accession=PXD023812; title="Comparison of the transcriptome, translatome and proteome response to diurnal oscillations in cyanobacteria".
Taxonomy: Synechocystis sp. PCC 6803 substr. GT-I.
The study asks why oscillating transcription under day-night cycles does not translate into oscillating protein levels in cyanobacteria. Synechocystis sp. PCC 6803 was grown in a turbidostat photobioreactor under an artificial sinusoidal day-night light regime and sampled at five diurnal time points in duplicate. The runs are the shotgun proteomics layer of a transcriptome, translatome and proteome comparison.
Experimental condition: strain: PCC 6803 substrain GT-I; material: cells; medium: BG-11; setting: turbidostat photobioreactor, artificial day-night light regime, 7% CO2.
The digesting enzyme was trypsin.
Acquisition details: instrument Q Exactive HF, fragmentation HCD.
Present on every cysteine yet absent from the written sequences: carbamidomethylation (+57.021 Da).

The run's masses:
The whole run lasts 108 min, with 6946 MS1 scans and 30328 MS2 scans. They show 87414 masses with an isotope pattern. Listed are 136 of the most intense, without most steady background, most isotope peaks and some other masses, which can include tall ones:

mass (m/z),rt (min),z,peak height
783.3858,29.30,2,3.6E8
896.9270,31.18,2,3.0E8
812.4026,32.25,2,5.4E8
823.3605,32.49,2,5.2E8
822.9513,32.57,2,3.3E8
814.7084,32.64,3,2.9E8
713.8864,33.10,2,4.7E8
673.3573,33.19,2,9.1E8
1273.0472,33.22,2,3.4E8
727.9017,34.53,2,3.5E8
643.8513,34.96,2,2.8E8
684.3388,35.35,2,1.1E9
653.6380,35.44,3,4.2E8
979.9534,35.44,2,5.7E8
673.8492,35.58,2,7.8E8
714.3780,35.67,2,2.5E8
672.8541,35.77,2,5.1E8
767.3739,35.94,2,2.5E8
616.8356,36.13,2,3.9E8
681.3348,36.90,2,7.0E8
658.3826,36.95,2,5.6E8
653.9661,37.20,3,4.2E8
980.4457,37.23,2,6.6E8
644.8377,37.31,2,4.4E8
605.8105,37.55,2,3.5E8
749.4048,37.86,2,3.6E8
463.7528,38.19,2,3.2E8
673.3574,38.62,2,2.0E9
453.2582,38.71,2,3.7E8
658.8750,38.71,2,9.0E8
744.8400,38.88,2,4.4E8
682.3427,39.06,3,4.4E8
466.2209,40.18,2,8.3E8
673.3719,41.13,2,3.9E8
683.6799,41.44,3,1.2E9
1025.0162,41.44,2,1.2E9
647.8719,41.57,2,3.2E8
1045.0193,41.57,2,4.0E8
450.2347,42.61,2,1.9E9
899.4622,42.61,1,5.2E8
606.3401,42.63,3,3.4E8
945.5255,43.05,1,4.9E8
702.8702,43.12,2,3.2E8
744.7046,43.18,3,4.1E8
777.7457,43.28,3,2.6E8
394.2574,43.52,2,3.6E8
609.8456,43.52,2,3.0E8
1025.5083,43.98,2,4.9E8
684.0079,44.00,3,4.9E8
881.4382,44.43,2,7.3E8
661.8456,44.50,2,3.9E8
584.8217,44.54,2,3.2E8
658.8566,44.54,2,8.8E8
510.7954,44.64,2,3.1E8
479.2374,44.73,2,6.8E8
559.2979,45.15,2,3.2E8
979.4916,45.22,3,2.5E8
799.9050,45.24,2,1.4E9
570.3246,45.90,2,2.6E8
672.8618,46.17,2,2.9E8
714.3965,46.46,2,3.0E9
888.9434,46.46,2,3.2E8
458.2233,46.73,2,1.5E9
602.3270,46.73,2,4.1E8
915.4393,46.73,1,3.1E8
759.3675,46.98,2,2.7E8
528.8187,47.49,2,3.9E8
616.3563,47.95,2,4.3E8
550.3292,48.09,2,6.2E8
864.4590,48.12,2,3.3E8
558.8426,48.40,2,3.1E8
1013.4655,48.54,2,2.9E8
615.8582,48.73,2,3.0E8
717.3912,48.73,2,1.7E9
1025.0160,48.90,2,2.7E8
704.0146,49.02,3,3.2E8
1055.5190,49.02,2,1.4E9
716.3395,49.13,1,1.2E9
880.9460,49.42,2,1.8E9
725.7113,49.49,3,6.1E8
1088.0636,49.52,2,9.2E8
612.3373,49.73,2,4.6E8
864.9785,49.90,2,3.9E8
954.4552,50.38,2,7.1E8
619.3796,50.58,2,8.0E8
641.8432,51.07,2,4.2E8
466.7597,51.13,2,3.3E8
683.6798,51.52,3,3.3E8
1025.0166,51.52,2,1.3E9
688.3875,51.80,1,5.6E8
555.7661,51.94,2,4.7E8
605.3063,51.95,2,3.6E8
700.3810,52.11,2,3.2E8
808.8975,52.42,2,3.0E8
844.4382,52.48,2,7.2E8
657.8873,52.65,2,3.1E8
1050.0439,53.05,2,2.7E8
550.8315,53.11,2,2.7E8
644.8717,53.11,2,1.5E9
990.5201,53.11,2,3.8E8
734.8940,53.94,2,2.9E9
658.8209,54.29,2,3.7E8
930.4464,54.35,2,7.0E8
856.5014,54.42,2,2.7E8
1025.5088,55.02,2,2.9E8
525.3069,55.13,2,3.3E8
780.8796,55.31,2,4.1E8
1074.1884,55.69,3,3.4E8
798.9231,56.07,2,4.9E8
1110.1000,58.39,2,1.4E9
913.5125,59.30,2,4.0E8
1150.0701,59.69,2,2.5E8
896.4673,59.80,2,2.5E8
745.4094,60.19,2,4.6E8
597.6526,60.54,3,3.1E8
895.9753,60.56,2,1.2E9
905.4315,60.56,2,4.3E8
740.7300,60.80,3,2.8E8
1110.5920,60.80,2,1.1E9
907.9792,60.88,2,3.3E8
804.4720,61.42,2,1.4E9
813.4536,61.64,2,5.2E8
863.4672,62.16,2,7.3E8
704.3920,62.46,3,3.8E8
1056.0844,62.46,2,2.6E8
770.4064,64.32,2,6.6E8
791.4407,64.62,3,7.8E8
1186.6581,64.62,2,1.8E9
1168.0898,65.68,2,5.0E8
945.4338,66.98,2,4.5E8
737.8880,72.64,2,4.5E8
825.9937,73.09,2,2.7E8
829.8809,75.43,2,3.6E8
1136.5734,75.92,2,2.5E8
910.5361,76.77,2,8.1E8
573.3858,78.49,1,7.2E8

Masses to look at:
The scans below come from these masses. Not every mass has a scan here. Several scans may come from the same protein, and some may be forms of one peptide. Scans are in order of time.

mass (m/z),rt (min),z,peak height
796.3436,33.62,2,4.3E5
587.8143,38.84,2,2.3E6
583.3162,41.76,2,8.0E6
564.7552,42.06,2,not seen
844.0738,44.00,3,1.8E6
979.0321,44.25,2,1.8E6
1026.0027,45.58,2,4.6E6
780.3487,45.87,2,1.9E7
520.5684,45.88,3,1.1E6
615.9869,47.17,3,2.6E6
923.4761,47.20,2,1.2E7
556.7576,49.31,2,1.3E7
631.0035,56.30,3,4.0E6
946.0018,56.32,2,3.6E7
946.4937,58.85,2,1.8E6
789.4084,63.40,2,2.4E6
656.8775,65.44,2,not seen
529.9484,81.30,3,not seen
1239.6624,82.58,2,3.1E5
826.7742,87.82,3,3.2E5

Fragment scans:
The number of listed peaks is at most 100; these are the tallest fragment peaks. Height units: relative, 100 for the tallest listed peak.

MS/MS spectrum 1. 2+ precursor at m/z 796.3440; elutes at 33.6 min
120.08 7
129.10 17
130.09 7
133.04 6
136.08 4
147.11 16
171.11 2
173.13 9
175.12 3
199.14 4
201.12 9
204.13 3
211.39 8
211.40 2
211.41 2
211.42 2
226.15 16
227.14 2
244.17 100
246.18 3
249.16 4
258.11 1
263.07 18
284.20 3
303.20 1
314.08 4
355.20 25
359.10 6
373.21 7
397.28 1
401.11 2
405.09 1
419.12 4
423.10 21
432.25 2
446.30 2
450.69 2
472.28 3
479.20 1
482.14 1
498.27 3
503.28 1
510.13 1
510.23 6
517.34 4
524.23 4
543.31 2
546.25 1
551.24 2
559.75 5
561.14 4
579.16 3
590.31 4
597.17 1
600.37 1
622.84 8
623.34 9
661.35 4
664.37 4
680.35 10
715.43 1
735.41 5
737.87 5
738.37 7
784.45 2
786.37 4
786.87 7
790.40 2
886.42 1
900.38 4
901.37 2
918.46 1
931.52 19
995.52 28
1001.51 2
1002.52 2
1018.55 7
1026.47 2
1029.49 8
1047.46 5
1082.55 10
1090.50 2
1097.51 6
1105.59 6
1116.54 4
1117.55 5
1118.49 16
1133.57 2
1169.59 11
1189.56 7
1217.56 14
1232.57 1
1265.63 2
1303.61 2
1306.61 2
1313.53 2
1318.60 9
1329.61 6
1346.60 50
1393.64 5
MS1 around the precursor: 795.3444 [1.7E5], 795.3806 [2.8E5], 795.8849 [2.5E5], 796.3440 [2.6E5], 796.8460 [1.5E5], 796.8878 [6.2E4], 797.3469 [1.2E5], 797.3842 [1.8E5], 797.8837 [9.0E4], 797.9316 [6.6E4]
Peptide matches:
1. M(+15.99)DCSSPYAM(+15.99)ASLVK 0.99
Source protein: Phosphoglucomutase (pgm, P74643)
Peak annotations: 129.10 = y1-H2O; 130.09 = y1-NH3; 133.04 = imm C(cam); 136.08 = imm Y; 147.11 = y1; 246.18 = y2; 263.07 = b2; 359.10 = b3-CH4SO; 405.09 = b3-H2O; 423.10 = b3; 446.30 = y4; 479.20 = int(PYAM(+15.99)); 482.14 = a4; 498.27 = y9 2+; 510.13 = b4; 517.34 = y5; 579.16 = b5-H2O; 597.17 = b5; 600.37 = y6-CH4SO; 664.37 = y6; 735.41 = y7; 931.52 = y9-CH4SO; 995.52 = y9; 1018.55 = y10-CH4SO; 1082.55 = y10; 1105.59 = y11-CH4SO; 1169.59 = y11; 1329.61 = y12

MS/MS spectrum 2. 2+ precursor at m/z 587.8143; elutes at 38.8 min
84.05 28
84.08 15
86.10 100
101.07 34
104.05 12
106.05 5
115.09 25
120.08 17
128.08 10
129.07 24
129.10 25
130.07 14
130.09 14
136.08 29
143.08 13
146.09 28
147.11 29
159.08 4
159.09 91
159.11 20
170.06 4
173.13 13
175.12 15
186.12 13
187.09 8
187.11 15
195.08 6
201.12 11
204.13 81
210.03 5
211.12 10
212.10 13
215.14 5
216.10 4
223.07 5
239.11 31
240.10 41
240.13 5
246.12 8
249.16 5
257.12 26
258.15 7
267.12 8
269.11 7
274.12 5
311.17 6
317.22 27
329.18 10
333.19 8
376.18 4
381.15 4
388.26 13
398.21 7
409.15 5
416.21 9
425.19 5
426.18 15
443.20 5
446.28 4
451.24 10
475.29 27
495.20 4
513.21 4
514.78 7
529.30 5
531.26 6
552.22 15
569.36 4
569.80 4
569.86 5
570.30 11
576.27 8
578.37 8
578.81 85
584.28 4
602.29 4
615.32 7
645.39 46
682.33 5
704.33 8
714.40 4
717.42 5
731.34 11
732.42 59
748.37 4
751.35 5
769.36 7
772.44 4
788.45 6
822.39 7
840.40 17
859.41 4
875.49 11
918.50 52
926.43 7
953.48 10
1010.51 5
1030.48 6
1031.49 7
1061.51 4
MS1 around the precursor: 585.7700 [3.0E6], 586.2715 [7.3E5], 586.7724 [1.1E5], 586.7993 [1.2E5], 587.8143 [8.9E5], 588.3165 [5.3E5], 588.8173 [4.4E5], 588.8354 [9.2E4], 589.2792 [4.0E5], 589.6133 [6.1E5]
Peptide matches:
1. QQWSGLSAIGK 0.99
Source protein: Phosphoglucomutase (pgm, P74643)
Peak annotations: 84.05 = imm Q-NH3; 84.08 = imm K-NH3; 86.10 = imm L/I; 101.07 = a1; 129.10 = y1-H2O; 130.09 = y1-NH3; 147.11 = y1; 159.08 = int(SA); 159.09 = imm W; 173.13 = int(LS-CO); 186.12 = y2-H2O; 187.11 = y2-NH3; 201.12 = int(LS); 204.13 = y2; 239.11 = b2-H2O; 240.10 = b2-NH3; 240.13 = int(SGL-H2O); 246.12 = int(WS-CO); 257.12 = b2; 258.15 = int(SGL); 274.12 = int(WS); 317.22 = y3; 329.18 = int(GLSA); 388.26 = y4; 425.19 = b3-H2O; 426.18 = b3-NH3; 443.20 = b3; 451.24 = y9-NH3 2+; 475.29 = y5; 513.21 = b4-NH3; 514.78 = y10-H2O 2+; 578.81 = p-H2O 2+; 645.39 = y7; 682.33 = b6-H2O; 732.42 = y8; 769.36 = b7-H2O; 840.40 = b8-H2O; 918.50 = y9; 953.48 = b9-H2O; 1010.51 = b10-H2O

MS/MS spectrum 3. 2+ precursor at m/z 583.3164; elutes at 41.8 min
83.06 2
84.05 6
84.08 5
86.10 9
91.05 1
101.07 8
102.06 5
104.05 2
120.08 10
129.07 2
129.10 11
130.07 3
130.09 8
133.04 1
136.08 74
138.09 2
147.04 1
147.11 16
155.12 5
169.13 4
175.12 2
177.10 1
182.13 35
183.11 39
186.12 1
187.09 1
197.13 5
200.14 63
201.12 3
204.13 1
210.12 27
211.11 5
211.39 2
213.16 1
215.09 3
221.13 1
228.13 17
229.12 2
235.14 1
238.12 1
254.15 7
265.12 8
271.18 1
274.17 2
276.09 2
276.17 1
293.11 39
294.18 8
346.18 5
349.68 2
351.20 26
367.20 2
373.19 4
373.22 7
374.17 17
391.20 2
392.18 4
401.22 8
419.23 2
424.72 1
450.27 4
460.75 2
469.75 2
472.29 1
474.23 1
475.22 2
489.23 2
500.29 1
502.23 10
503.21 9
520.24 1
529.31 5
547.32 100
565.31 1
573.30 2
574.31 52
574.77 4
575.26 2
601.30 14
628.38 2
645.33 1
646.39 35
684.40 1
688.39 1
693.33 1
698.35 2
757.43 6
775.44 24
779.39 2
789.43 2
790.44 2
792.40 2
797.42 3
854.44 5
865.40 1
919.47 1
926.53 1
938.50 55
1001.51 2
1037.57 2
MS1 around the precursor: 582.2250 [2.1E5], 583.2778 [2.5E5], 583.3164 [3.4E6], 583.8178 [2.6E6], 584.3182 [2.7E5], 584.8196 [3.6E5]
Peptide matches:
1. QVYEVPVGFK 0.99
Source protein: Phosphoglucomutase (pgm, P74643)
Peak annotations: 84.05 = imm E-H2O; 84.08 = imm K-NH3; 101.07 = a1; 102.06 = imm E; 120.08 = imm F; 129.10 = y1-H2O; 130.09 = y1-NH3; 136.08 = imm Y; 147.11 = y1; 169.13 = int(VP-CO); 197.13 = int(VP); 200.14 = a2; 201.12 = int(EV-CO); 210.12 = b2-H2O; 211.11 = b2-NH3; 228.13 = b2; 229.12 = int(EV); 254.15 = int(PVG); 265.12 = int(YE-CO); 274.17 = y5 2+; 276.17 = y2-H2O; 293.11 = int(YE); 294.18 = y2; 351.20 = y3; 373.19 = b3-H2O; 374.17 = b3-NH3; 391.20 = b3; 392.18 = int(VYE); 401.22 = int(PVGF); 450.27 = y4; 460.75 = y8-H2O 2+; 469.75 = y8 2+; 489.23 = int(YEVP); 502.23 = b4-H2O; 503.21 = b4-NH3; 520.24 = b4; 547.32 = y5; 574.31 = p-H2O 2+; 601.30 = b5-H2O; 646.39 = y6; 698.35 = b6-H2O; 757.43 = y7-H2O; 775.44 = y7; 797.42 = b7-H2O; 854.44 = b8-H2O; 938.50 = y8; 1001.51 = b9-H2O; 1037.57 = y9

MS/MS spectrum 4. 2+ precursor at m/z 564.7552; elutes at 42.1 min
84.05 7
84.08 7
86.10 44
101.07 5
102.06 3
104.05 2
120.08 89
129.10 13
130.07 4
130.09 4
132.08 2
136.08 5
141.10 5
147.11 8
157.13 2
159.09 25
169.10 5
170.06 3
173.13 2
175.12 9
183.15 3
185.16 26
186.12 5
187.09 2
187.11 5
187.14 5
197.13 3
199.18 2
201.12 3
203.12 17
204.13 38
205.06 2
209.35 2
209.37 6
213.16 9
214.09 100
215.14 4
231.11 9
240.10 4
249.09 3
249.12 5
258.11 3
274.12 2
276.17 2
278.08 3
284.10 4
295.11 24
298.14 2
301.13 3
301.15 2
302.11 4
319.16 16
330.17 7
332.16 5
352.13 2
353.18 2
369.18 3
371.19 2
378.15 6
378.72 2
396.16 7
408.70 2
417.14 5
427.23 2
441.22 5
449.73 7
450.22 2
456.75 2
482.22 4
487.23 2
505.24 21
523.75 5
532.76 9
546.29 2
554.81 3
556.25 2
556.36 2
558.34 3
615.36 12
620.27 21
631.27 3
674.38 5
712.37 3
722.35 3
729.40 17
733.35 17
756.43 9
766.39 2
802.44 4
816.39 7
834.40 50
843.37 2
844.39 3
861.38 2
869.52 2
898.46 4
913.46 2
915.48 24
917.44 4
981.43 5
Peptide matches:
1. FM(+15.99)TLDWDGK 0.99
Source protein: Phosphoglucomutase (pgm, P74643)
Peak annotations: 84.08 = imm K-NH3; 86.10 = imm L/I; 104.05 = imm M; 120.08 = imm F; 129.10 = y1-H2O; 130.09 = y1-NH3; 147.11 = y1; 159.09 = imm W; 186.12 = y2-H2O; 187.11 = y2-NH3; 187.14 = int(TL-CO); 197.13 = int(TL-H2O); 204.13 = y2; 215.14 = int(TL); 231.11 = b2-CH4SO; 249.09 = int(M(+15.99)T); 274.12 = int(DW-CO); 295.11 = b2; 301.15 = y3-H2O; 302.11 = int(DW); 319.16 = y3; 330.17 = int(TLD); 332.16 = b3-CH4SO; 378.15 = b3-H2O; 396.16 = b3; 408.70 = y7-H2O 2+; 417.14 = int(DWD); 482.22 = y8-H2O 2+; 487.23 = y4-H2O; 505.24 = y4; 532.76 = p-CH4SO 2+; 620.27 = y5; 733.35 = y6; 816.39 = y7-H2O; 834.40 = y7; 861.38 = b7-CH4SO; 981.43 = y8

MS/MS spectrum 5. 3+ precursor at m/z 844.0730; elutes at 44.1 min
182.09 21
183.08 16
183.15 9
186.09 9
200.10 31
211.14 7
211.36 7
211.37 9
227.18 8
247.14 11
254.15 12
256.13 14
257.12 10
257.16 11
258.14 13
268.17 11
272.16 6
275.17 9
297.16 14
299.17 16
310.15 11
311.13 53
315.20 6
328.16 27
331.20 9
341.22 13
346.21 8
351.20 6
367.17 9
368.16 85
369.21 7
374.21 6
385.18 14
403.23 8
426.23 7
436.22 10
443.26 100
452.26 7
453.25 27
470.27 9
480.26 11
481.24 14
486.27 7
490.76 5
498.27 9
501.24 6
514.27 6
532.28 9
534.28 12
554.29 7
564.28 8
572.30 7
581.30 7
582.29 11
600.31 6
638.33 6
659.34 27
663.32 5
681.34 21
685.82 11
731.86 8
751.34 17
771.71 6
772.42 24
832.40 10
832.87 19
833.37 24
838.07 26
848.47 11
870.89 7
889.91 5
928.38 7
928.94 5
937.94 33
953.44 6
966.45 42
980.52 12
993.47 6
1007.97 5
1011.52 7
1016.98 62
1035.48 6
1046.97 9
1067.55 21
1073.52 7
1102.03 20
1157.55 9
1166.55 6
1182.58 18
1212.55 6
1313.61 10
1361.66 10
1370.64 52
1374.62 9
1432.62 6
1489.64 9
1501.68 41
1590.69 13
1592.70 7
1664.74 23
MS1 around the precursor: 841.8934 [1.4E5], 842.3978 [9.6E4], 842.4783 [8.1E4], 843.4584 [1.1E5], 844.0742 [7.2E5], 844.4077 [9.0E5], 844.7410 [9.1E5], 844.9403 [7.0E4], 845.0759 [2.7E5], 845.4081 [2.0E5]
Peptide matches:
1. QAQGITGPLYMGMDSHALSEPAQK 0.99
Source protein: Phosphoglucomutase (pgm, P74643)
Peak annotations: 182.09 = b2-H2O; 183.08 = b2-NH3; 183.15 = int(PL-CO); 186.09 = int(QG); 200.10 = b2; 211.14 = int(PL); 254.15 = int(GIT-H2O); 256.13 = int(TGP); 257.12 = int(AQG); 257.16 = y2-H2O; 258.14 = y2-NH3; 268.17 = int(GPL); 272.16 = int(GIT); 275.17 = y2; 297.16 = int(PAQ); 299.17 = int(QGI); 310.15 = b3-H2O; 311.13 = b3-NH3; 328.16 = b3; 346.21 = y3; 367.17 = b4-H2O; 368.16 = b4-NH3; 369.21 = int(ITGP); 374.21 = int(PLY); 385.18 = b4; 426.23 = y4-NH3; 443.26 = y4; 470.27 = a5; 480.26 = b5-H2O; 481.24 = b5-NH3; 490.76 = y9 2+; 498.27 = b5; 534.28 = y10 2+; 554.29 = y5-H2O; 572.30 = y5; 581.30 = b6-H2O; 582.29 = b6-NH3; 638.33 = b7-H2O; 659.34 = y6; 685.82 = y13 2+; 751.34 = y14 2+; 772.42 = y7; 832.87 = y15 2+; 833.37 = y15 2+ isotope; 838.07 = p-H2O 3+; 848.47 = b9-H2O; 870.89 = b17-H2O 2+; 928.94 = y17-H2O 2+; 937.94 = y17 2+; 966.45 = y18 2+; 980.52 = y9; 1007.97 = y19-H2O 2+; 1011.52 = b10-H2O; 1016.98 = y19 2+; 1035.48 = b20-H2O 2+; 1067.55 = y10; 1073.52 = y20 2+; 1102.03 = y21 2+; 1157.55 = y22-NH3 2+; 1182.58 = y11; 1313.61 = y12; 1370.64 = y13; 1501.68 = y14; 1664.74 = y15

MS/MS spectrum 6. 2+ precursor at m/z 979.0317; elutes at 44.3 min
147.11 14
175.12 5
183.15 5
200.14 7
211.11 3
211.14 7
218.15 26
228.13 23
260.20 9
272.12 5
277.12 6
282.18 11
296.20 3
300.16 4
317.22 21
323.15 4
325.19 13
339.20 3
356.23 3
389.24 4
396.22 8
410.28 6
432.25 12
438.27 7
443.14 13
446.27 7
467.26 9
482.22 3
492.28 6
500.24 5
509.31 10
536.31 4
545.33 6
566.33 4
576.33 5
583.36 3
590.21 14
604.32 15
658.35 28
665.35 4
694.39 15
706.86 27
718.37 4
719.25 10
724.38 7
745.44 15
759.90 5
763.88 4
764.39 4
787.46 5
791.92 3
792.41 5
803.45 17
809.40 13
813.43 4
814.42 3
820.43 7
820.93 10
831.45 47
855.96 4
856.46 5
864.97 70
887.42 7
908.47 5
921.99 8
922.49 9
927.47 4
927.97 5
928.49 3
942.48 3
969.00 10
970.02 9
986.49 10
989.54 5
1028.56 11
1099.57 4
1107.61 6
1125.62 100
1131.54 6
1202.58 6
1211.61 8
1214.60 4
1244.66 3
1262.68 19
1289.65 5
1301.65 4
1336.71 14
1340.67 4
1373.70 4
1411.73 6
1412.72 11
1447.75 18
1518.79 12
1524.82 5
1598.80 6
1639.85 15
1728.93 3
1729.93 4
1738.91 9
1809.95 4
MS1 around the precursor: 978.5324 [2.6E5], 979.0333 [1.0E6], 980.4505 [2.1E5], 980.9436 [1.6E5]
Peptide matches:
1. INPLAGQHPPADSLLDVAK via the M+1 peak 0.99
Source protein: Phosphoglucomutase (pgm, P74643)
Peak annotations: 147.11 = y1; 183.15 = int(PL-CO); 200.14 = a2; 211.11 = b2-NH3; 211.14 = int(PL); 218.15 = y2; 228.13 = b2; 282.18 = int(PLA); 317.22 = y3; 323.15 = int(GQH); 325.19 = b3; 339.20 = int(PLAG); 396.22 = int(NPLA); 410.28 = a4; 432.25 = y4; 438.27 = b4; 467.26 = int(PLAGQ); 492.28 = b5-NH3; 509.31 = b5; 545.33 = y5; 566.33 = b6; 604.32 = int(PLAGQH); 694.39 = b7; 724.38 = y14 2+; 745.44 = y7; 759.90 = y15 2+; 803.45 = a8; 813.43 = b8-H2O; 814.42 = b8-NH3; 820.43 = b16 2+; 820.93 = b16 2+ isotope; 831.45 = b8; 855.96 = y17-H2O 2+; 856.46 = y17-H2O 2+ isotope; 864.97 = y17 2+; 921.99 = y18 2+; 922.49 = y18 2+ isotope; 928.49 = b9; 970.02 = p-NH3 2+; 1028.56 = y10; 1107.61 = y11-H2O; 1125.62 = y11; 1211.61 = b12; 1244.66 = y12-H2O; 1262.68 = y12; 1373.70 = y13-NH3; 1411.73 = b14; 1412.72 = b14 isotope; 1447.75 = y14; 1518.79 = y15; 1524.82 = b15; 1639.85 = b16; 1728.93 = y17; 1729.93 = y17 isotope; 1738.91 = b17; 1809.95 = b18

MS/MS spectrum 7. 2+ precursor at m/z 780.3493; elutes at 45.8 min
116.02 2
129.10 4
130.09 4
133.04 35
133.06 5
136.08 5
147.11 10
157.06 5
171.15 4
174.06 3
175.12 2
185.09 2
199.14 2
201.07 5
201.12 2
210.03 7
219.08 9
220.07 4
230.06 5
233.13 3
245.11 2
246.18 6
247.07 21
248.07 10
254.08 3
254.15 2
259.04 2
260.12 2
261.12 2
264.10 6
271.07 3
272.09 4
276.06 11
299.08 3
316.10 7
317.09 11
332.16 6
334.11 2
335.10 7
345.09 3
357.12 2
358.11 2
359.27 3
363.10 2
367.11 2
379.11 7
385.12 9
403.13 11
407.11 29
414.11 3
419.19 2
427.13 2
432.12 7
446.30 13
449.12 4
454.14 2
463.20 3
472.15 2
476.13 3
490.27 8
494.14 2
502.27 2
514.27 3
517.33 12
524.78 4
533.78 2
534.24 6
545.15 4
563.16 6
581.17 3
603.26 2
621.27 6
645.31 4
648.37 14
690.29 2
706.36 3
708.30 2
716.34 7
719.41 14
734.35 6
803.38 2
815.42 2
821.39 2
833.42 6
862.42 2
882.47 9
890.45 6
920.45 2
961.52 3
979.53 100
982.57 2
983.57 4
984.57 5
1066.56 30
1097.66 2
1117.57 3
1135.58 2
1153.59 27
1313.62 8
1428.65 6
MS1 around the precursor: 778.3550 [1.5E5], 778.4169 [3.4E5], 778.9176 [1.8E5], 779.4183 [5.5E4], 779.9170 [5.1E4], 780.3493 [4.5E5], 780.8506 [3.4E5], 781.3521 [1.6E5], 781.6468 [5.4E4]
Compared with scan 1, this peptide measures about 31.99 Da lighter. Recurring here: that scan's y1, y2, y4 and y5.
Peptide matches:
1. MDCSSPYAMASLVK 0.99
Source protein: Phosphoglucomutase (pgm, P74643)
Peak annotations: 129.10 = y1-H2O; 130.09 = y1-NH3; 133.04 = imm C(cam); 136.08 = imm Y; 147.11 = y1; 185.09 = int(SP); 201.12 = int(SL); 219.08 = a2; 220.07 = int(CS-CO); 230.06 = int(CS-H2O); 233.13 = int(PY-CO); 246.18 = y2; 247.07 = b2; 248.07 = int(CS); 261.12 = int(PY); 276.06 = int(DC); 317.09 = int(CSS-H2O); 332.16 = int(PYA); 335.10 = int(CSS); 345.09 = int(DCS-H2O); 359.27 = y3; 363.10 = int(DCS); 379.11 = a3; 407.11 = b3; 419.19 = int(SPYA); 446.30 = y4; 463.20 = int(PYAM); 476.13 = b4-H2O; 490.27 = y9 2+; 494.14 = b4; 517.33 = y5; 524.78 = y10-H2O 2+; 533.78 = y10 2+; 534.24 = int(PYAMA); 563.16 = b5-H2O; 581.17 = b5; 621.27 = int(PYAMAS); 648.37 = y6; 719.41 = y7; 882.47 = y8; 961.52 = y9-H2O; 979.53 = y9; 1066.56 = y10; 1135.58 = y11-H2O; 1153.59 = y11; 1313.62 = y12; 1428.65 = y13

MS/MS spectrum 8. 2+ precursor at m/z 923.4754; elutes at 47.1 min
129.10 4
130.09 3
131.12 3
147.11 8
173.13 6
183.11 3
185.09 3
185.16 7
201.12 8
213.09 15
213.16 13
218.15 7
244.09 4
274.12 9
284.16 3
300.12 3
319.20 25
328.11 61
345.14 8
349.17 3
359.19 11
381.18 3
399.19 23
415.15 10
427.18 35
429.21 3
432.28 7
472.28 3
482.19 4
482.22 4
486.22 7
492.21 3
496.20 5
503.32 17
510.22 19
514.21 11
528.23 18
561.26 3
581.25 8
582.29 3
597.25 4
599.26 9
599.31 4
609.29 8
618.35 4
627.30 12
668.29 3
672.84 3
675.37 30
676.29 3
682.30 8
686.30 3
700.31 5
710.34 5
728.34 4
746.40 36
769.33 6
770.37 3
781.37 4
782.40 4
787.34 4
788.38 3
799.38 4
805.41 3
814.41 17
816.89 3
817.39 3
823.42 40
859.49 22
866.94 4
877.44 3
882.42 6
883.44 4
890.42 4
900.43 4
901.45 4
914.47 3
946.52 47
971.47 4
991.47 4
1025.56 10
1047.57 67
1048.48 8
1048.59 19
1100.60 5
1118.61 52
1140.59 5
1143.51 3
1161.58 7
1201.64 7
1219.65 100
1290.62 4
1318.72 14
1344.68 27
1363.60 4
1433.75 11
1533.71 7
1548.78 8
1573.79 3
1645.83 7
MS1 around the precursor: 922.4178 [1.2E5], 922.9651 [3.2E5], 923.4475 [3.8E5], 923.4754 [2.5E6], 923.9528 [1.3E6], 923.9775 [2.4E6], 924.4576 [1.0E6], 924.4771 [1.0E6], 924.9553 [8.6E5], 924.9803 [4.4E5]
Peptide matches:
1. LSPDDVTATSLAGDAITAK 0.99
Source protein: Phosphoglucomutase (pgm, P74643)
Peak annotations: 129.10 = y1-H2O; 130.09 = y1-NH3; 147.11 = y1; 173.13 = a2; 183.11 = b2-H2O; 185.09 = int(SP); 201.12 = b2; 213.09 = int(PD); 218.15 = y2; 244.09 = int(AGD); 300.12 = int(SPD); 319.20 = y3; 328.11 = int(PDD); 415.15 = int(SPDD); 427.18 = int(PDDV); 432.28 = y4; 503.32 = y5; 510.22 = b5-H2O; 528.23 = b5; 599.31 = a6; 609.29 = b6-H2O; 618.35 = y6; 627.30 = b6; 675.37 = y7; 710.34 = b7-H2O; 728.34 = b7; 746.40 = y8; 781.37 = b8-H2O; 799.38 = b8; 814.41 = y17-H2O 2+; 823.42 = y17 2+; 859.49 = y9; 866.94 = y18 2+; 882.42 = b9-H2O; 900.43 = b9; 914.47 = p-H2O 2+; 946.52 = y10; 1047.57 = y11; 1100.60 = y12-H2O; 1118.61 = y12; 1201.64 = y13-H2O; 1219.65 = y13; 1318.72 = y14; 1433.75 = y15; 1548.78 = y16; 1645.83 = y17
Looks chimeric with: ICTQPLEQWQTLSDK, 2+, precursor 923.95. Ions: 274.12 = b2; 349.17 = y3; 877.44 = y7; 1344.68 = y11; 1573.79 = y13

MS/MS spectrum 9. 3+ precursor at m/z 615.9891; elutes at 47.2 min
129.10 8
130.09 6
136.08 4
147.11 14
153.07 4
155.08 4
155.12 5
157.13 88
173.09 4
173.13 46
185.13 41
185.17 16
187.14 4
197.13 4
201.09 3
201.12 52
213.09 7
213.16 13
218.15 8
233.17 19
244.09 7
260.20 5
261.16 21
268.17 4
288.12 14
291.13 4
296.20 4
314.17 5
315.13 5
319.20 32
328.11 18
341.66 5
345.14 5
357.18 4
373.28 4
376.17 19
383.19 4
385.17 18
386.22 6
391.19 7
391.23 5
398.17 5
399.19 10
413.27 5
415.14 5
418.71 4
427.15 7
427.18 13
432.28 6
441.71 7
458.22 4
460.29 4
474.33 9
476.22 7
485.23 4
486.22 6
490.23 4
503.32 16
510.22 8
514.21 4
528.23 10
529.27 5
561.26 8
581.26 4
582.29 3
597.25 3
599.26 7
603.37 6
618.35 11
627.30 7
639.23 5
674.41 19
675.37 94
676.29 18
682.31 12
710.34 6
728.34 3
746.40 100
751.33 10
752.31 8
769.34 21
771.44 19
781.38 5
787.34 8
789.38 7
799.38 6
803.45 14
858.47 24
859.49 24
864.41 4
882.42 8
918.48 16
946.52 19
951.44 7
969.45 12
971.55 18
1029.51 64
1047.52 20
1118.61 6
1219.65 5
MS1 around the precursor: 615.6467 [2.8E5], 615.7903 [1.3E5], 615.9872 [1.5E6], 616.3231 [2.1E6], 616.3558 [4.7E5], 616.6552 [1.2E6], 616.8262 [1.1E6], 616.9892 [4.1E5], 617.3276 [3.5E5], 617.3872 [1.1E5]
Same neutral mass as scan 8, at another charge and at about the same time. Recurring here: that scan's y5, y6, y7, y8, y9, y10, y12 and y13.
Peptide matches:
1. LSPDDVTATSLAGDAITAK 0.99
Source protein: Phosphoglucomutase (pgm, P74643)
Peak annotations: 129.10 = y1-H2O; 130.09 = y1-NH3; 147.11 = y1; 173.13 = a2; 201.12 = b2; 218.15 = y2; 244.09 = int(AGD); 315.13 = int(AGDA); 319.20 = y3; 328.11 = int(PDD); 357.18 = int(LAGD); 415.14 = int(SPDD); 427.18 = int(PDDV); 432.28 = y4; 503.32 = y5; 510.22 = b5-H2O; 528.23 = b5; 599.26 = int(PDDVTA); 618.35 = y6; 627.30 = b6; 675.37 = y7; 710.34 = b7-H2O; 728.34 = b7; 746.40 = y8; 781.38 = b8-H2O; 799.38 = b8; 859.49 = y9; 882.42 = b9-H2O; 946.52 = y10; 969.45 = b10-H2O; 1118.61 = y12; 1219.65 = y13
Looks chimeric with: IFISPVDSVVR, 2+, precursor 616.36. Ions: 261.16 = b2; 460.29 = y4; 771.44 = y7; 858.47 = y8; 971.55 = y9

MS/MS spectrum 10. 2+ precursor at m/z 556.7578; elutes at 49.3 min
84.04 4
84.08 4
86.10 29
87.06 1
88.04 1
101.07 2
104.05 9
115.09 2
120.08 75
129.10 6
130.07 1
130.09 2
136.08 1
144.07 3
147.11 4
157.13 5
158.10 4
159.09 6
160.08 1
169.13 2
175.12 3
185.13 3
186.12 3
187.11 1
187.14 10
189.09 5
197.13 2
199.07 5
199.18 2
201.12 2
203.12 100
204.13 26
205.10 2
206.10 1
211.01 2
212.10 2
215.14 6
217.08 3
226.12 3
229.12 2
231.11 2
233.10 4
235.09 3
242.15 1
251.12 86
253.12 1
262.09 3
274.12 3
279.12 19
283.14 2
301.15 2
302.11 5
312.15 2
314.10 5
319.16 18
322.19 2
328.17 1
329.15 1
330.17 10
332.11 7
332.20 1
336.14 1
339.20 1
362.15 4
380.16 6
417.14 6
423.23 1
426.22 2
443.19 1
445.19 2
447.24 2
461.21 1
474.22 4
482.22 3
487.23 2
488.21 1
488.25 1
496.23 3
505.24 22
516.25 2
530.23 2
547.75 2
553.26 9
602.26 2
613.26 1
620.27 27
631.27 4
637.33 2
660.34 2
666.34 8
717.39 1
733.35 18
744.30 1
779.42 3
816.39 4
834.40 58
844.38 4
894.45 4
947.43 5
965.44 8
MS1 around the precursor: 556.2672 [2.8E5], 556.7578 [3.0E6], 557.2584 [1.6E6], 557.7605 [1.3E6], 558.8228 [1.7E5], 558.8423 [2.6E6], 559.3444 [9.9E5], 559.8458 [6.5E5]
Compared with scan 4, the neutral mass is about 15.99 Da lighter. The peaks in common include that scan's y1, y2, y3, y4, y5, y6 and y7. Moved by the same mass: scan 4's b2 to 279.12, b3 to 380.16, y8 to 965.44.
Peptide matches:
1. FMTLDWDGK 0.99
Source protein: Phosphoglucomutase (pgm, P74643)
Peak annotations: 84.08 = imm K-NH3; 86.10 = imm L/I; 88.04 = imm D; 104.05 = imm M; 120.08 = imm F; 129.10 = y1-H2O; 130.09 = y1-NH3; 147.11 = y1; 159.09 = imm W; 186.12 = y2-H2O; 187.11 = y2-NH3; 187.14 = int(TL-CO); 197.13 = int(TL-H2O); 201.12 = int(LD-CO); 204.13 = y2; 205.10 = int(MT-CO); 215.14 = int(TL); 229.12 = int(LD); 233.10 = int(MT); 251.12 = a2; 274.12 = int(DW-CO); 279.12 = b2; 301.15 = y3-H2O; 302.11 = int(DW); 312.15 = int(TLD-H2O); 319.16 = y3; 330.17 = int(TLD); 362.15 = b3-H2O; 380.16 = b3; 417.14 = int(DWD); 461.21 = int(MTLD); 474.22 = y8-H2O 2+; 487.23 = y4-H2O; 488.21 = y4-NH3; 505.24 = y4; 516.25 = int(TLDW); 530.23 = int(LDWD); 547.75 = p-H2O 2+; 602.26 = y5-H2O; 620.27 = y5; 733.35 = y6; 816.39 = y7-H2O; 834.40 = y7; 947.43 = y8-H2O; 965.44 = y8

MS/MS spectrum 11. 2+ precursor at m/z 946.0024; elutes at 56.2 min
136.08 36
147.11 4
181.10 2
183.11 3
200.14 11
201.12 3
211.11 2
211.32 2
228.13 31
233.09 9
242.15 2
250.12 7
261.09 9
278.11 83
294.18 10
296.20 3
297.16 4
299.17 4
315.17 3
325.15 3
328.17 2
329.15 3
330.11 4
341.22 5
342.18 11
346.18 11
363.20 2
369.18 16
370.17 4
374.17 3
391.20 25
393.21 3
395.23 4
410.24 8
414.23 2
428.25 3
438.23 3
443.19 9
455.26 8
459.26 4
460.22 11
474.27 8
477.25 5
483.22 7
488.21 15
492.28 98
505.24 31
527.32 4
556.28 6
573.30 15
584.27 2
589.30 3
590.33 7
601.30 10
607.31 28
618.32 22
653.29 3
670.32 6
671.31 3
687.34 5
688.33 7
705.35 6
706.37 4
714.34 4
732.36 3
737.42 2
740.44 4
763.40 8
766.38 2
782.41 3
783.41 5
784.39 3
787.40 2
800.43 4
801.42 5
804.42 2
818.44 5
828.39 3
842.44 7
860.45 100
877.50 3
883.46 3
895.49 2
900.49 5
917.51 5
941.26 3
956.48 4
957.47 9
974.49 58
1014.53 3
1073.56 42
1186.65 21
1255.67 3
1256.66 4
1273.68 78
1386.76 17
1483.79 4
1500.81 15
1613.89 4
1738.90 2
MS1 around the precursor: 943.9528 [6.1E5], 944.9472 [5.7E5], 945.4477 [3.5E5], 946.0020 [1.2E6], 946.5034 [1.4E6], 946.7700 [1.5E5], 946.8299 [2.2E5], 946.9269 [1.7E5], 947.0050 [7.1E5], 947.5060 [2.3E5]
Peptide matches:
1. YNLNISLVNPGVDPTFK 0.99
Source protein: Phosphoglucomutase (pgm, P74643)
Peak annotations: 136.08 = imm Y; 147.11 = y1; 183.11 = int(IS-H2O); 200.14 = int(NL-CO); 201.12 = int(IS); 228.13 = int(NL); 250.12 = a2; 261.09 = b2-NH3; 278.11 = b2; 294.18 = y2; 297.16 = int(NIS-H2O); 315.17 = int(NIS); 328.17 = int(PTF-H2O); 341.22 = int(LNI); 342.18 = int(NLN); 346.18 = int(PTF); 363.20 = a3; 369.18 = int(PGVD); 374.17 = b3-NH3; 391.20 = b3; 395.23 = y3; 414.23 = int(SLVN); 428.25 = int(LNIS); 455.26 = int(NLNI); 474.27 = y4-H2O; 477.25 = a4; 488.21 = b4-NH3; 492.28 = y4; 505.24 = b4; 589.30 = y5-H2O; 590.33 = a5; 601.30 = b5-NH3; 607.31 = y5; 618.32 = b5; 687.34 = b6-H2O; 688.33 = b6-NH3; 705.35 = b6; 706.37 = y6; 763.40 = y7; 800.43 = b7-H2O; 801.42 = b7-NH3; 818.44 = b7; 842.44 = y8-H2O; 860.45 = y8; 900.49 = b8-NH3; 917.51 = b8; 956.48 = y9-H2O; 957.47 = y9-NH3; 974.49 = y9; 1014.53 = b9-NH3; 1073.56 = y10; 1186.65 = y11; 1255.67 = y12-H2O; 1256.66 = y12-NH3; 1273.68 = y12; 1386.76 = y13; 1483.79 = y14-NH3; 1500.81 = y14; 1613.89 = y15

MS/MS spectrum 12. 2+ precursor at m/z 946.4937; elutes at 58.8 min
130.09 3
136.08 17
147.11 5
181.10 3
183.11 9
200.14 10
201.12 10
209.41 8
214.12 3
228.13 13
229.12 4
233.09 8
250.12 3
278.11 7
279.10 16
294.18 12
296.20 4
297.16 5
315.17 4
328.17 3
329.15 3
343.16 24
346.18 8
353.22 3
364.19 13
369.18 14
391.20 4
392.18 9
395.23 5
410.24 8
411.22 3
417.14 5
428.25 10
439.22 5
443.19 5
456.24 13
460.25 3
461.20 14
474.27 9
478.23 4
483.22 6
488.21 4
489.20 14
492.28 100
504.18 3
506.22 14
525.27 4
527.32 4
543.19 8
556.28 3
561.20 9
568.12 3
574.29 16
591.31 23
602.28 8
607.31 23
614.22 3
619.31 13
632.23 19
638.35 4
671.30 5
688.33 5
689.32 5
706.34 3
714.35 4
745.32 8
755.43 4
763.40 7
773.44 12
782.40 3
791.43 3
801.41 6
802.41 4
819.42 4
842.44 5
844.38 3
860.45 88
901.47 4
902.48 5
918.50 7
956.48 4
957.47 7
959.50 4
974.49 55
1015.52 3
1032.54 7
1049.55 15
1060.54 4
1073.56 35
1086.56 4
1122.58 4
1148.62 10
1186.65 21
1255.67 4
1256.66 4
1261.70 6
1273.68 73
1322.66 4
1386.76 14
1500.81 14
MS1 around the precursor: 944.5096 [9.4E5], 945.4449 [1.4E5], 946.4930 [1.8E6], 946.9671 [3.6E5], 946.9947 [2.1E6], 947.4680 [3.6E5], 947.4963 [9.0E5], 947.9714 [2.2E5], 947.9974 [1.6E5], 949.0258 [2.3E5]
Against scan 11, the neutral mass is about 0.98 Da heavier. Shared peaks include scan 11's y7, y8, y9, y10, y11, y12, y13 and y14. Moved by the same mass: scan 11's b2 to 279.10, b3 to 392.18, b4 to 506.22, b5 to 619.31, b6 to 706.34.
Peptide matches:
1. YN(+0.98)LNISLVNPGVDPTFK 0.98
Source protein: Phosphoglucomutase (pgm, P74643)
Peak annotations: 130.09 = y1-NH3; 136.08 = imm Y; 147.11 = y1; 183.11 = int(IS-H2O); 200.14 = int(LN-CO); 201.12 = int(IS); 214.12 = int(VN); 228.13 = int(LN); 229.12 = int(N(+0.98)L); 279.10 = b2; 294.18 = y2; 297.16 = int(NIS-H2O); 315.17 = int(NIS); 328.17 = int(PTF-H2O); 343.16 = int(N(+0.98)LN); 346.18 = int(PTF); 364.19 = a3; 369.18 = int(PGVD); 392.18 = b3; 395.23 = y3; 428.25 = int(LNIS); 456.24 = int(N(+0.98)LNI); 461.20 = int(DPTF); 474.27 = y4-H2O; 478.23 = a4; 488.21 = b4-H2O; 489.20 = b4-NH3; 492.28 = y4; 506.22 = b4; 591.31 = a5; 602.28 = b5-NH3; 607.31 = y5; 619.31 = b5; 688.33 = b6-H2O; 689.32 = b6-NH3; 706.34 = b6; 763.40 = y7; 791.43 = a7; 801.41 = b7-H2O; 819.42 = b7; 842.44 = y8-H2O; 860.45 = y8; 901.47 = b8-NH3; 918.50 = b8; 956.48 = y9-H2O; 957.47 = y9-NH3; 974.49 = y9; 1015.52 = b9-NH3; 1032.54 = b9; 1073.56 = y10; 1186.65 = y11; 1255.67 = y12-H2O; 1256.66 = y12-NH3; 1273.68 = y12; 1386.76 = y13; 1500.81 = y14

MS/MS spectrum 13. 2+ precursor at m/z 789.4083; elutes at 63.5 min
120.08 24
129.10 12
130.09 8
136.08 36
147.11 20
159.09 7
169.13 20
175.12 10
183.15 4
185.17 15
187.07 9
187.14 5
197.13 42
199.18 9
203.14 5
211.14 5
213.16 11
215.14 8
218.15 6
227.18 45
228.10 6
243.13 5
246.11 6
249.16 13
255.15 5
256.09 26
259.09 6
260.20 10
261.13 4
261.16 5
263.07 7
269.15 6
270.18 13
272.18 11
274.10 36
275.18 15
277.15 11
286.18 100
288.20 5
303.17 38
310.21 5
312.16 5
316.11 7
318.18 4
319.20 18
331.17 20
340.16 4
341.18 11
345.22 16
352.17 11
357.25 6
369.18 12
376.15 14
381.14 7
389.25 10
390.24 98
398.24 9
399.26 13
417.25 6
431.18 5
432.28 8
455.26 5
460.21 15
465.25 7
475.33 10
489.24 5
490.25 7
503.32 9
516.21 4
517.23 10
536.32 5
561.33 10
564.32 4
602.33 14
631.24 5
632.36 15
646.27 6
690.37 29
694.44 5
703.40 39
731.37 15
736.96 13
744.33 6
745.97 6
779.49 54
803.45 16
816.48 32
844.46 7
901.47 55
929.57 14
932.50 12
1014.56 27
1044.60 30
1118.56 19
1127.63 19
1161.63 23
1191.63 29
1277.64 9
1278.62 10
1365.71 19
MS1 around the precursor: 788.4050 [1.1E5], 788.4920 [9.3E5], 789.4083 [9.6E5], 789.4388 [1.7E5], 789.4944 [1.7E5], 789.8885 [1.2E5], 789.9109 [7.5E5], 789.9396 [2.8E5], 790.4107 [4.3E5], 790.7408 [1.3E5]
Peptide matches:
1. DGTIM(+15.99)DLLAAEITAK 0.99
Source protein: Phosphoglucomutase (pgm, P74643)
Peak annotations: 129.10 = y1-H2O; 130.09 = y1-NH3; 147.11 = y1; 218.15 = y2; 246.11 = a3; 256.09 = b3-H2O; 274.10 = b3; 286.18 = int(ITA); 319.20 = y3; 369.18 = b4-H2O; 376.15 = int(IM(+15.99)D); 432.28 = y4; 489.24 = int(IM(+15.99)DL); 516.21 = b5-H2O; 561.33 = y5; 631.24 = b6-H2O; 632.36 = y6; 703.40 = y7; 744.33 = b7-H2O; 816.48 = y8; 929.57 = y9; 1044.60 = y10; 1127.63 = y11-CH4SO; 1191.63 = y11

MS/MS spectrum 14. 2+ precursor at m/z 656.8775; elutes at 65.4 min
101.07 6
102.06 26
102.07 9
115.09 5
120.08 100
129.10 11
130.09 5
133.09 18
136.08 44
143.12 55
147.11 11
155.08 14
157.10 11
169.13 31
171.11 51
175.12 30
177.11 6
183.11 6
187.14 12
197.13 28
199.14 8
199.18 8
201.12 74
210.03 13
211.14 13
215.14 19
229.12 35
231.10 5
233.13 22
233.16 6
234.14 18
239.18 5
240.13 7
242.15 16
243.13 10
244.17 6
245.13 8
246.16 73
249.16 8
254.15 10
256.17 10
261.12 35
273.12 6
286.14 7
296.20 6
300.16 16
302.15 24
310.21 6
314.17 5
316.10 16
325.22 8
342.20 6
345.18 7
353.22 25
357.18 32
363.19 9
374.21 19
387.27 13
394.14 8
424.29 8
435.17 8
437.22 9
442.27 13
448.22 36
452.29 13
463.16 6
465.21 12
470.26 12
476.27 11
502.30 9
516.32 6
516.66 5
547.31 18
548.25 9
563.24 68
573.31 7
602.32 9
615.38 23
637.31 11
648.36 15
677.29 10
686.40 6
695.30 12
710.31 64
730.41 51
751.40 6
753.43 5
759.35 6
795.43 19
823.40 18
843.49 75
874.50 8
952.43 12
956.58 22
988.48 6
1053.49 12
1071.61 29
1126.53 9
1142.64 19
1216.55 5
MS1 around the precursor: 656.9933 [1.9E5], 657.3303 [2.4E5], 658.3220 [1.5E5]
Peptide matches:
1. GLADIIDLDVIR 0.99
Source protein: Phosphoglucomutase (pgm, P74643)
Peak annotations: 143.12 = a2; 171.11 = b2; 175.12 = y1; 242.15 = b3; 300.16 = int(LAD); 342.20 = int(DII); 357.18 = b4; 387.27 = y3; 442.27 = a5; 470.26 = b5; 502.30 = y4; 615.38 = y5; 730.41 = y6; 843.49 = y7; 956.58 = y8; 1071.61 = y9; 1142.64 = y10

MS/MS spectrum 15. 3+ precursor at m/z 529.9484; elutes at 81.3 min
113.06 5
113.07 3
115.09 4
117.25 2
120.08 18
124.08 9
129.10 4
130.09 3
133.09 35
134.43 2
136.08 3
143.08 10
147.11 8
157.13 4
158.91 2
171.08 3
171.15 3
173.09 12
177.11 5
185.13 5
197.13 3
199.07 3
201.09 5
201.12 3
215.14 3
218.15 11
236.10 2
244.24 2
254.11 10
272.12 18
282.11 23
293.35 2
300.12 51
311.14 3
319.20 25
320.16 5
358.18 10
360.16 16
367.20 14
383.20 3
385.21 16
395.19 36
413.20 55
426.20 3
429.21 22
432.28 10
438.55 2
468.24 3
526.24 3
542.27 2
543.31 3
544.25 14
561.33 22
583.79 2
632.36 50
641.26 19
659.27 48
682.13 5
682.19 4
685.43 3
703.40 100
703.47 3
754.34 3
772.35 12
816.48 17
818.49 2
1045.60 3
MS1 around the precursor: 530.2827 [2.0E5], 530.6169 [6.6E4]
Compared with scan 13, the neutral mass is about 10.02 Da heavier. Recurring here: that scan's y1, y2, y3, y4, y5, y6, y7 and y8.
Peptide matches:
1. (+26.02)-DGTIMDLLAAEITAK 0.90
Source protein: Phosphoglucomutase (pgm, P74643)
Peak annotations: 115.09 = int(AA-CO); 129.10 = y1-H2O; 130.09 = y1-NH3; 143.08 = int(AA); 147.11 = y1; 157.13 = int(LA-CO); 171.08 = a2; 173.09 = int(TA); 185.13 = int(LA); 197.13 = int(TI-H2O); 199.07 = b2; 201.09 = int(AE); 201.12 = y2-NH3; 215.14 = int(TI); 218.15 = y2; 272.12 = a3; 282.11 = b3-H2O; 300.12 = b3; 319.20 = y3; 360.16 = int(IMD); 385.21 = a4; 395.19 = b4-H2O; 413.20 = b4; 432.28 = y4; 526.24 = b5-H2O; 543.31 = y5-H2O; 544.25 = b5; 561.33 = y5; 632.36 = y6; 641.26 = b6-H2O; 659.27 = b6; 703.40 = y7; 754.34 = b7-H2O; 772.35 = b7; 816.48 = y8

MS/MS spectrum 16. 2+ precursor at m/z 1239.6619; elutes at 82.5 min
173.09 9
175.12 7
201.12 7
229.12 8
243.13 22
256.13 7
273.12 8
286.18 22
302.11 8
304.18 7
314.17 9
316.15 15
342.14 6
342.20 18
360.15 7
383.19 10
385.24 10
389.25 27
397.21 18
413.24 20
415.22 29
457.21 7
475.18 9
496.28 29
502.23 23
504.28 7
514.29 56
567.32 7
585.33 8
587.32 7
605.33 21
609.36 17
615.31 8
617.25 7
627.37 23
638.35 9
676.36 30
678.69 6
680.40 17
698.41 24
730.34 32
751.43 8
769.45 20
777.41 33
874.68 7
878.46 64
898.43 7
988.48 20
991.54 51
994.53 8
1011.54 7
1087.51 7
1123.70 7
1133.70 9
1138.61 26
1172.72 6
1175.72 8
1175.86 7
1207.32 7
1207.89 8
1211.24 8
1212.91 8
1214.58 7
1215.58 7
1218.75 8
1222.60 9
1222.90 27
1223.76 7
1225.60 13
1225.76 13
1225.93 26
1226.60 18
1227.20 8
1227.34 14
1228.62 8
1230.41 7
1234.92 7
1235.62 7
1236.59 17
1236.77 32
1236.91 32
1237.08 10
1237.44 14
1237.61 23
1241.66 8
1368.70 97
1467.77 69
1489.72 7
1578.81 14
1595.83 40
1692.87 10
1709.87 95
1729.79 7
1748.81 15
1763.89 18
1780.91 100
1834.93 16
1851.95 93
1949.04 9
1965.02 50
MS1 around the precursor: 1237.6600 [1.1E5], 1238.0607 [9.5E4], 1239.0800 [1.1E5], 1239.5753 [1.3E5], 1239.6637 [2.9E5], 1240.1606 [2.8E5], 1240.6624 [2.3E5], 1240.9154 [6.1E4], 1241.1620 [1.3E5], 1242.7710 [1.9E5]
Peptide matches:
1. TALEVLAANQVETFLTTATDLTR 0.99
Source protein: Phosphoglucomutase (pgm, P74643)
Peak annotations: 173.09 = b2; 175.12 = y1; 201.12 = int(EV-CO); 229.12 = int(EV); 243.13 = int(LE); 286.18 = b3; 314.17 = int(ALE); 342.20 = int(LEV); 389.25 = y3; 397.21 = b4-H2O; 413.24 = int(ALEV); 415.22 = b4; 496.28 = b5-H2O; 504.28 = y4; 514.29 = b5; 587.32 = y5-H2O; 605.33 = y5; 609.36 = b6-H2O; 627.37 = b6; 676.36 = y6; 680.40 = b7-H2O; 698.41 = b7; 751.43 = b8-H2O; 769.45 = b8; 777.41 = y7; 878.46 = y8; 991.54 = y9; 994.53 = b10-NH3; 1011.54 = b10; 1138.61 = y10; 1368.70 = y12; 1467.77 = y13; 1578.81 = y14-NH3; 1595.83 = y14; 1709.87 = y15; 1763.89 = y16-NH3; 1780.91 = y16; 1834.93 = y17-NH3; 1851.95 = y17; 1965.02 = y18

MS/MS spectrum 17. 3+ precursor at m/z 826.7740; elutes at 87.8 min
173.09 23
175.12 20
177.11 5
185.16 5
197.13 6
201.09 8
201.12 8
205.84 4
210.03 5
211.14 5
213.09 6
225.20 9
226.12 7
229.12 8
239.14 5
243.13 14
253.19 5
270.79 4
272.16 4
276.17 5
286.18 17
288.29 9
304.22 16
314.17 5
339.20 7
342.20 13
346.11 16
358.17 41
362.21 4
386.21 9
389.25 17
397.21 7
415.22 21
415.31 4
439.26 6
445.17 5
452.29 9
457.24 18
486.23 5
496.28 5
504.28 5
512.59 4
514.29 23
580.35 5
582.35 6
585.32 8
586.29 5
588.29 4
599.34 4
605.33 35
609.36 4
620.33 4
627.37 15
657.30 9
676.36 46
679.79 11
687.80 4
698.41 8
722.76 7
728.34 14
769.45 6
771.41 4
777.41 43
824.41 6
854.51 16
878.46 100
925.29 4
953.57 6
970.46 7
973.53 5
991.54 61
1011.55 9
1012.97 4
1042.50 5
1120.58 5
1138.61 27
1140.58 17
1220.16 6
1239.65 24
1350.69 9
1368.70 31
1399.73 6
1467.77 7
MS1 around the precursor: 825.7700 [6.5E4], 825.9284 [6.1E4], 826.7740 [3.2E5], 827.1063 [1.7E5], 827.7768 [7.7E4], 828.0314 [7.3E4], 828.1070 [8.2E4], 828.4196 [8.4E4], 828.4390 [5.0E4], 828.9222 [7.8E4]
Same neutral mass as scan 16, at another charge, but 5 min later. Shared peaks include scan 16's y5, y6, y7, y8, y9, y10, y12 and y13.
Peptide matches:
1. TALEVLAANQVETFLTTATDLTR 0.99
Source protein: Phosphoglucomutase (pgm, P74643)
Peak annotations: 173.09 = b2; 175.12 = y1; 201.12 = int(EV-CO); 229.12 = int(EV); 243.13 = int(LE); 276.17 = y2; 286.18 = b3; 314.17 = int(ALE); 342.20 = int(LEV); 362.21 = int(TFL); 389.25 = y3; 397.21 = b4-H2O; 415.22 = b4; 496.28 = y9 2+; 504.28 = y4; 514.29 = b5; 605.33 = y5; 609.36 = b6-H2O; 620.33 = y11 2+; 627.37 = b6; 676.36 = y6; 698.41 = b7; 769.45 = b8; 777.41 = y7; 878.46 = y8; 973.53 = y9-H2O; 991.54 = y9; 1011.55 = b10; 1138.61 = y10; 1239.65 = b12; 1350.69 = y12-H2O; 1368.70 = y12; 1467.77 = y13

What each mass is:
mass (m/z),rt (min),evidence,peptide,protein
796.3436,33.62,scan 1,M(+15.99)DCSSPYAM(+15.99)ASLVK,pgm
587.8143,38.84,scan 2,QQWSGLSAIGK,pgm
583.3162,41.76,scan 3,QVYEVPVGFK,pgm
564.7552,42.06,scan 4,FM(+15.99)TLDWDGK,pgm
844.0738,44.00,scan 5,QAQGITGPLYMGMDSHALSEPAQK,pgm
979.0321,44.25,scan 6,INPLAGQHPPADSLLDVAK via the M+1 peak,pgm
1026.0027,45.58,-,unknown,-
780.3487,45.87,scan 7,MDCSSPYAMASLVK,pgm
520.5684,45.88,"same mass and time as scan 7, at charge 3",MDCSSPYAMASLVK,pgm
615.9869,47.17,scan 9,LSPDDVTATSLAGDAITAK,pgm
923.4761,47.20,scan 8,LSPDDVTATSLAGDAITAK,pgm
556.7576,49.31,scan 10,FMTLDWDGK,pgm
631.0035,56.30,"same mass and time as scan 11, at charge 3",YNLNISLVNPGVDPTFK,pgm
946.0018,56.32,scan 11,YNLNISLVNPGVDPTFK,pgm
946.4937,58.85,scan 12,YN(+0.98)LNISLVNPGVDPTFK,pgm
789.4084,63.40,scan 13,DGTIM(+15.99)DLLAAEITAK,pgm
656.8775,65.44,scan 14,GLADIIDLDVIR,pgm
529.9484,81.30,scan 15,(+26.02)-DGTIMDLLAAEITAK,pgm
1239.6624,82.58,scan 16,TALEVLAANQVETFLTTATDLTR,pgm
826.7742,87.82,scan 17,TALEVLAANQVETFLTTATDLTR,pgm

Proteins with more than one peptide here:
- Scans 1, 2, 3, 4, 5, 6, 7, 8, 9, 10, 11, 12, 13, 14, 15, 16 and 17: 11 peptides of Phosphoglucomutase (pgm, P74643). These scans cover residues 21-39, 91-137, 236-247, 273-298, 301-314, 360-370, 388-397, 433-447 and 486-504 of its 567 residues.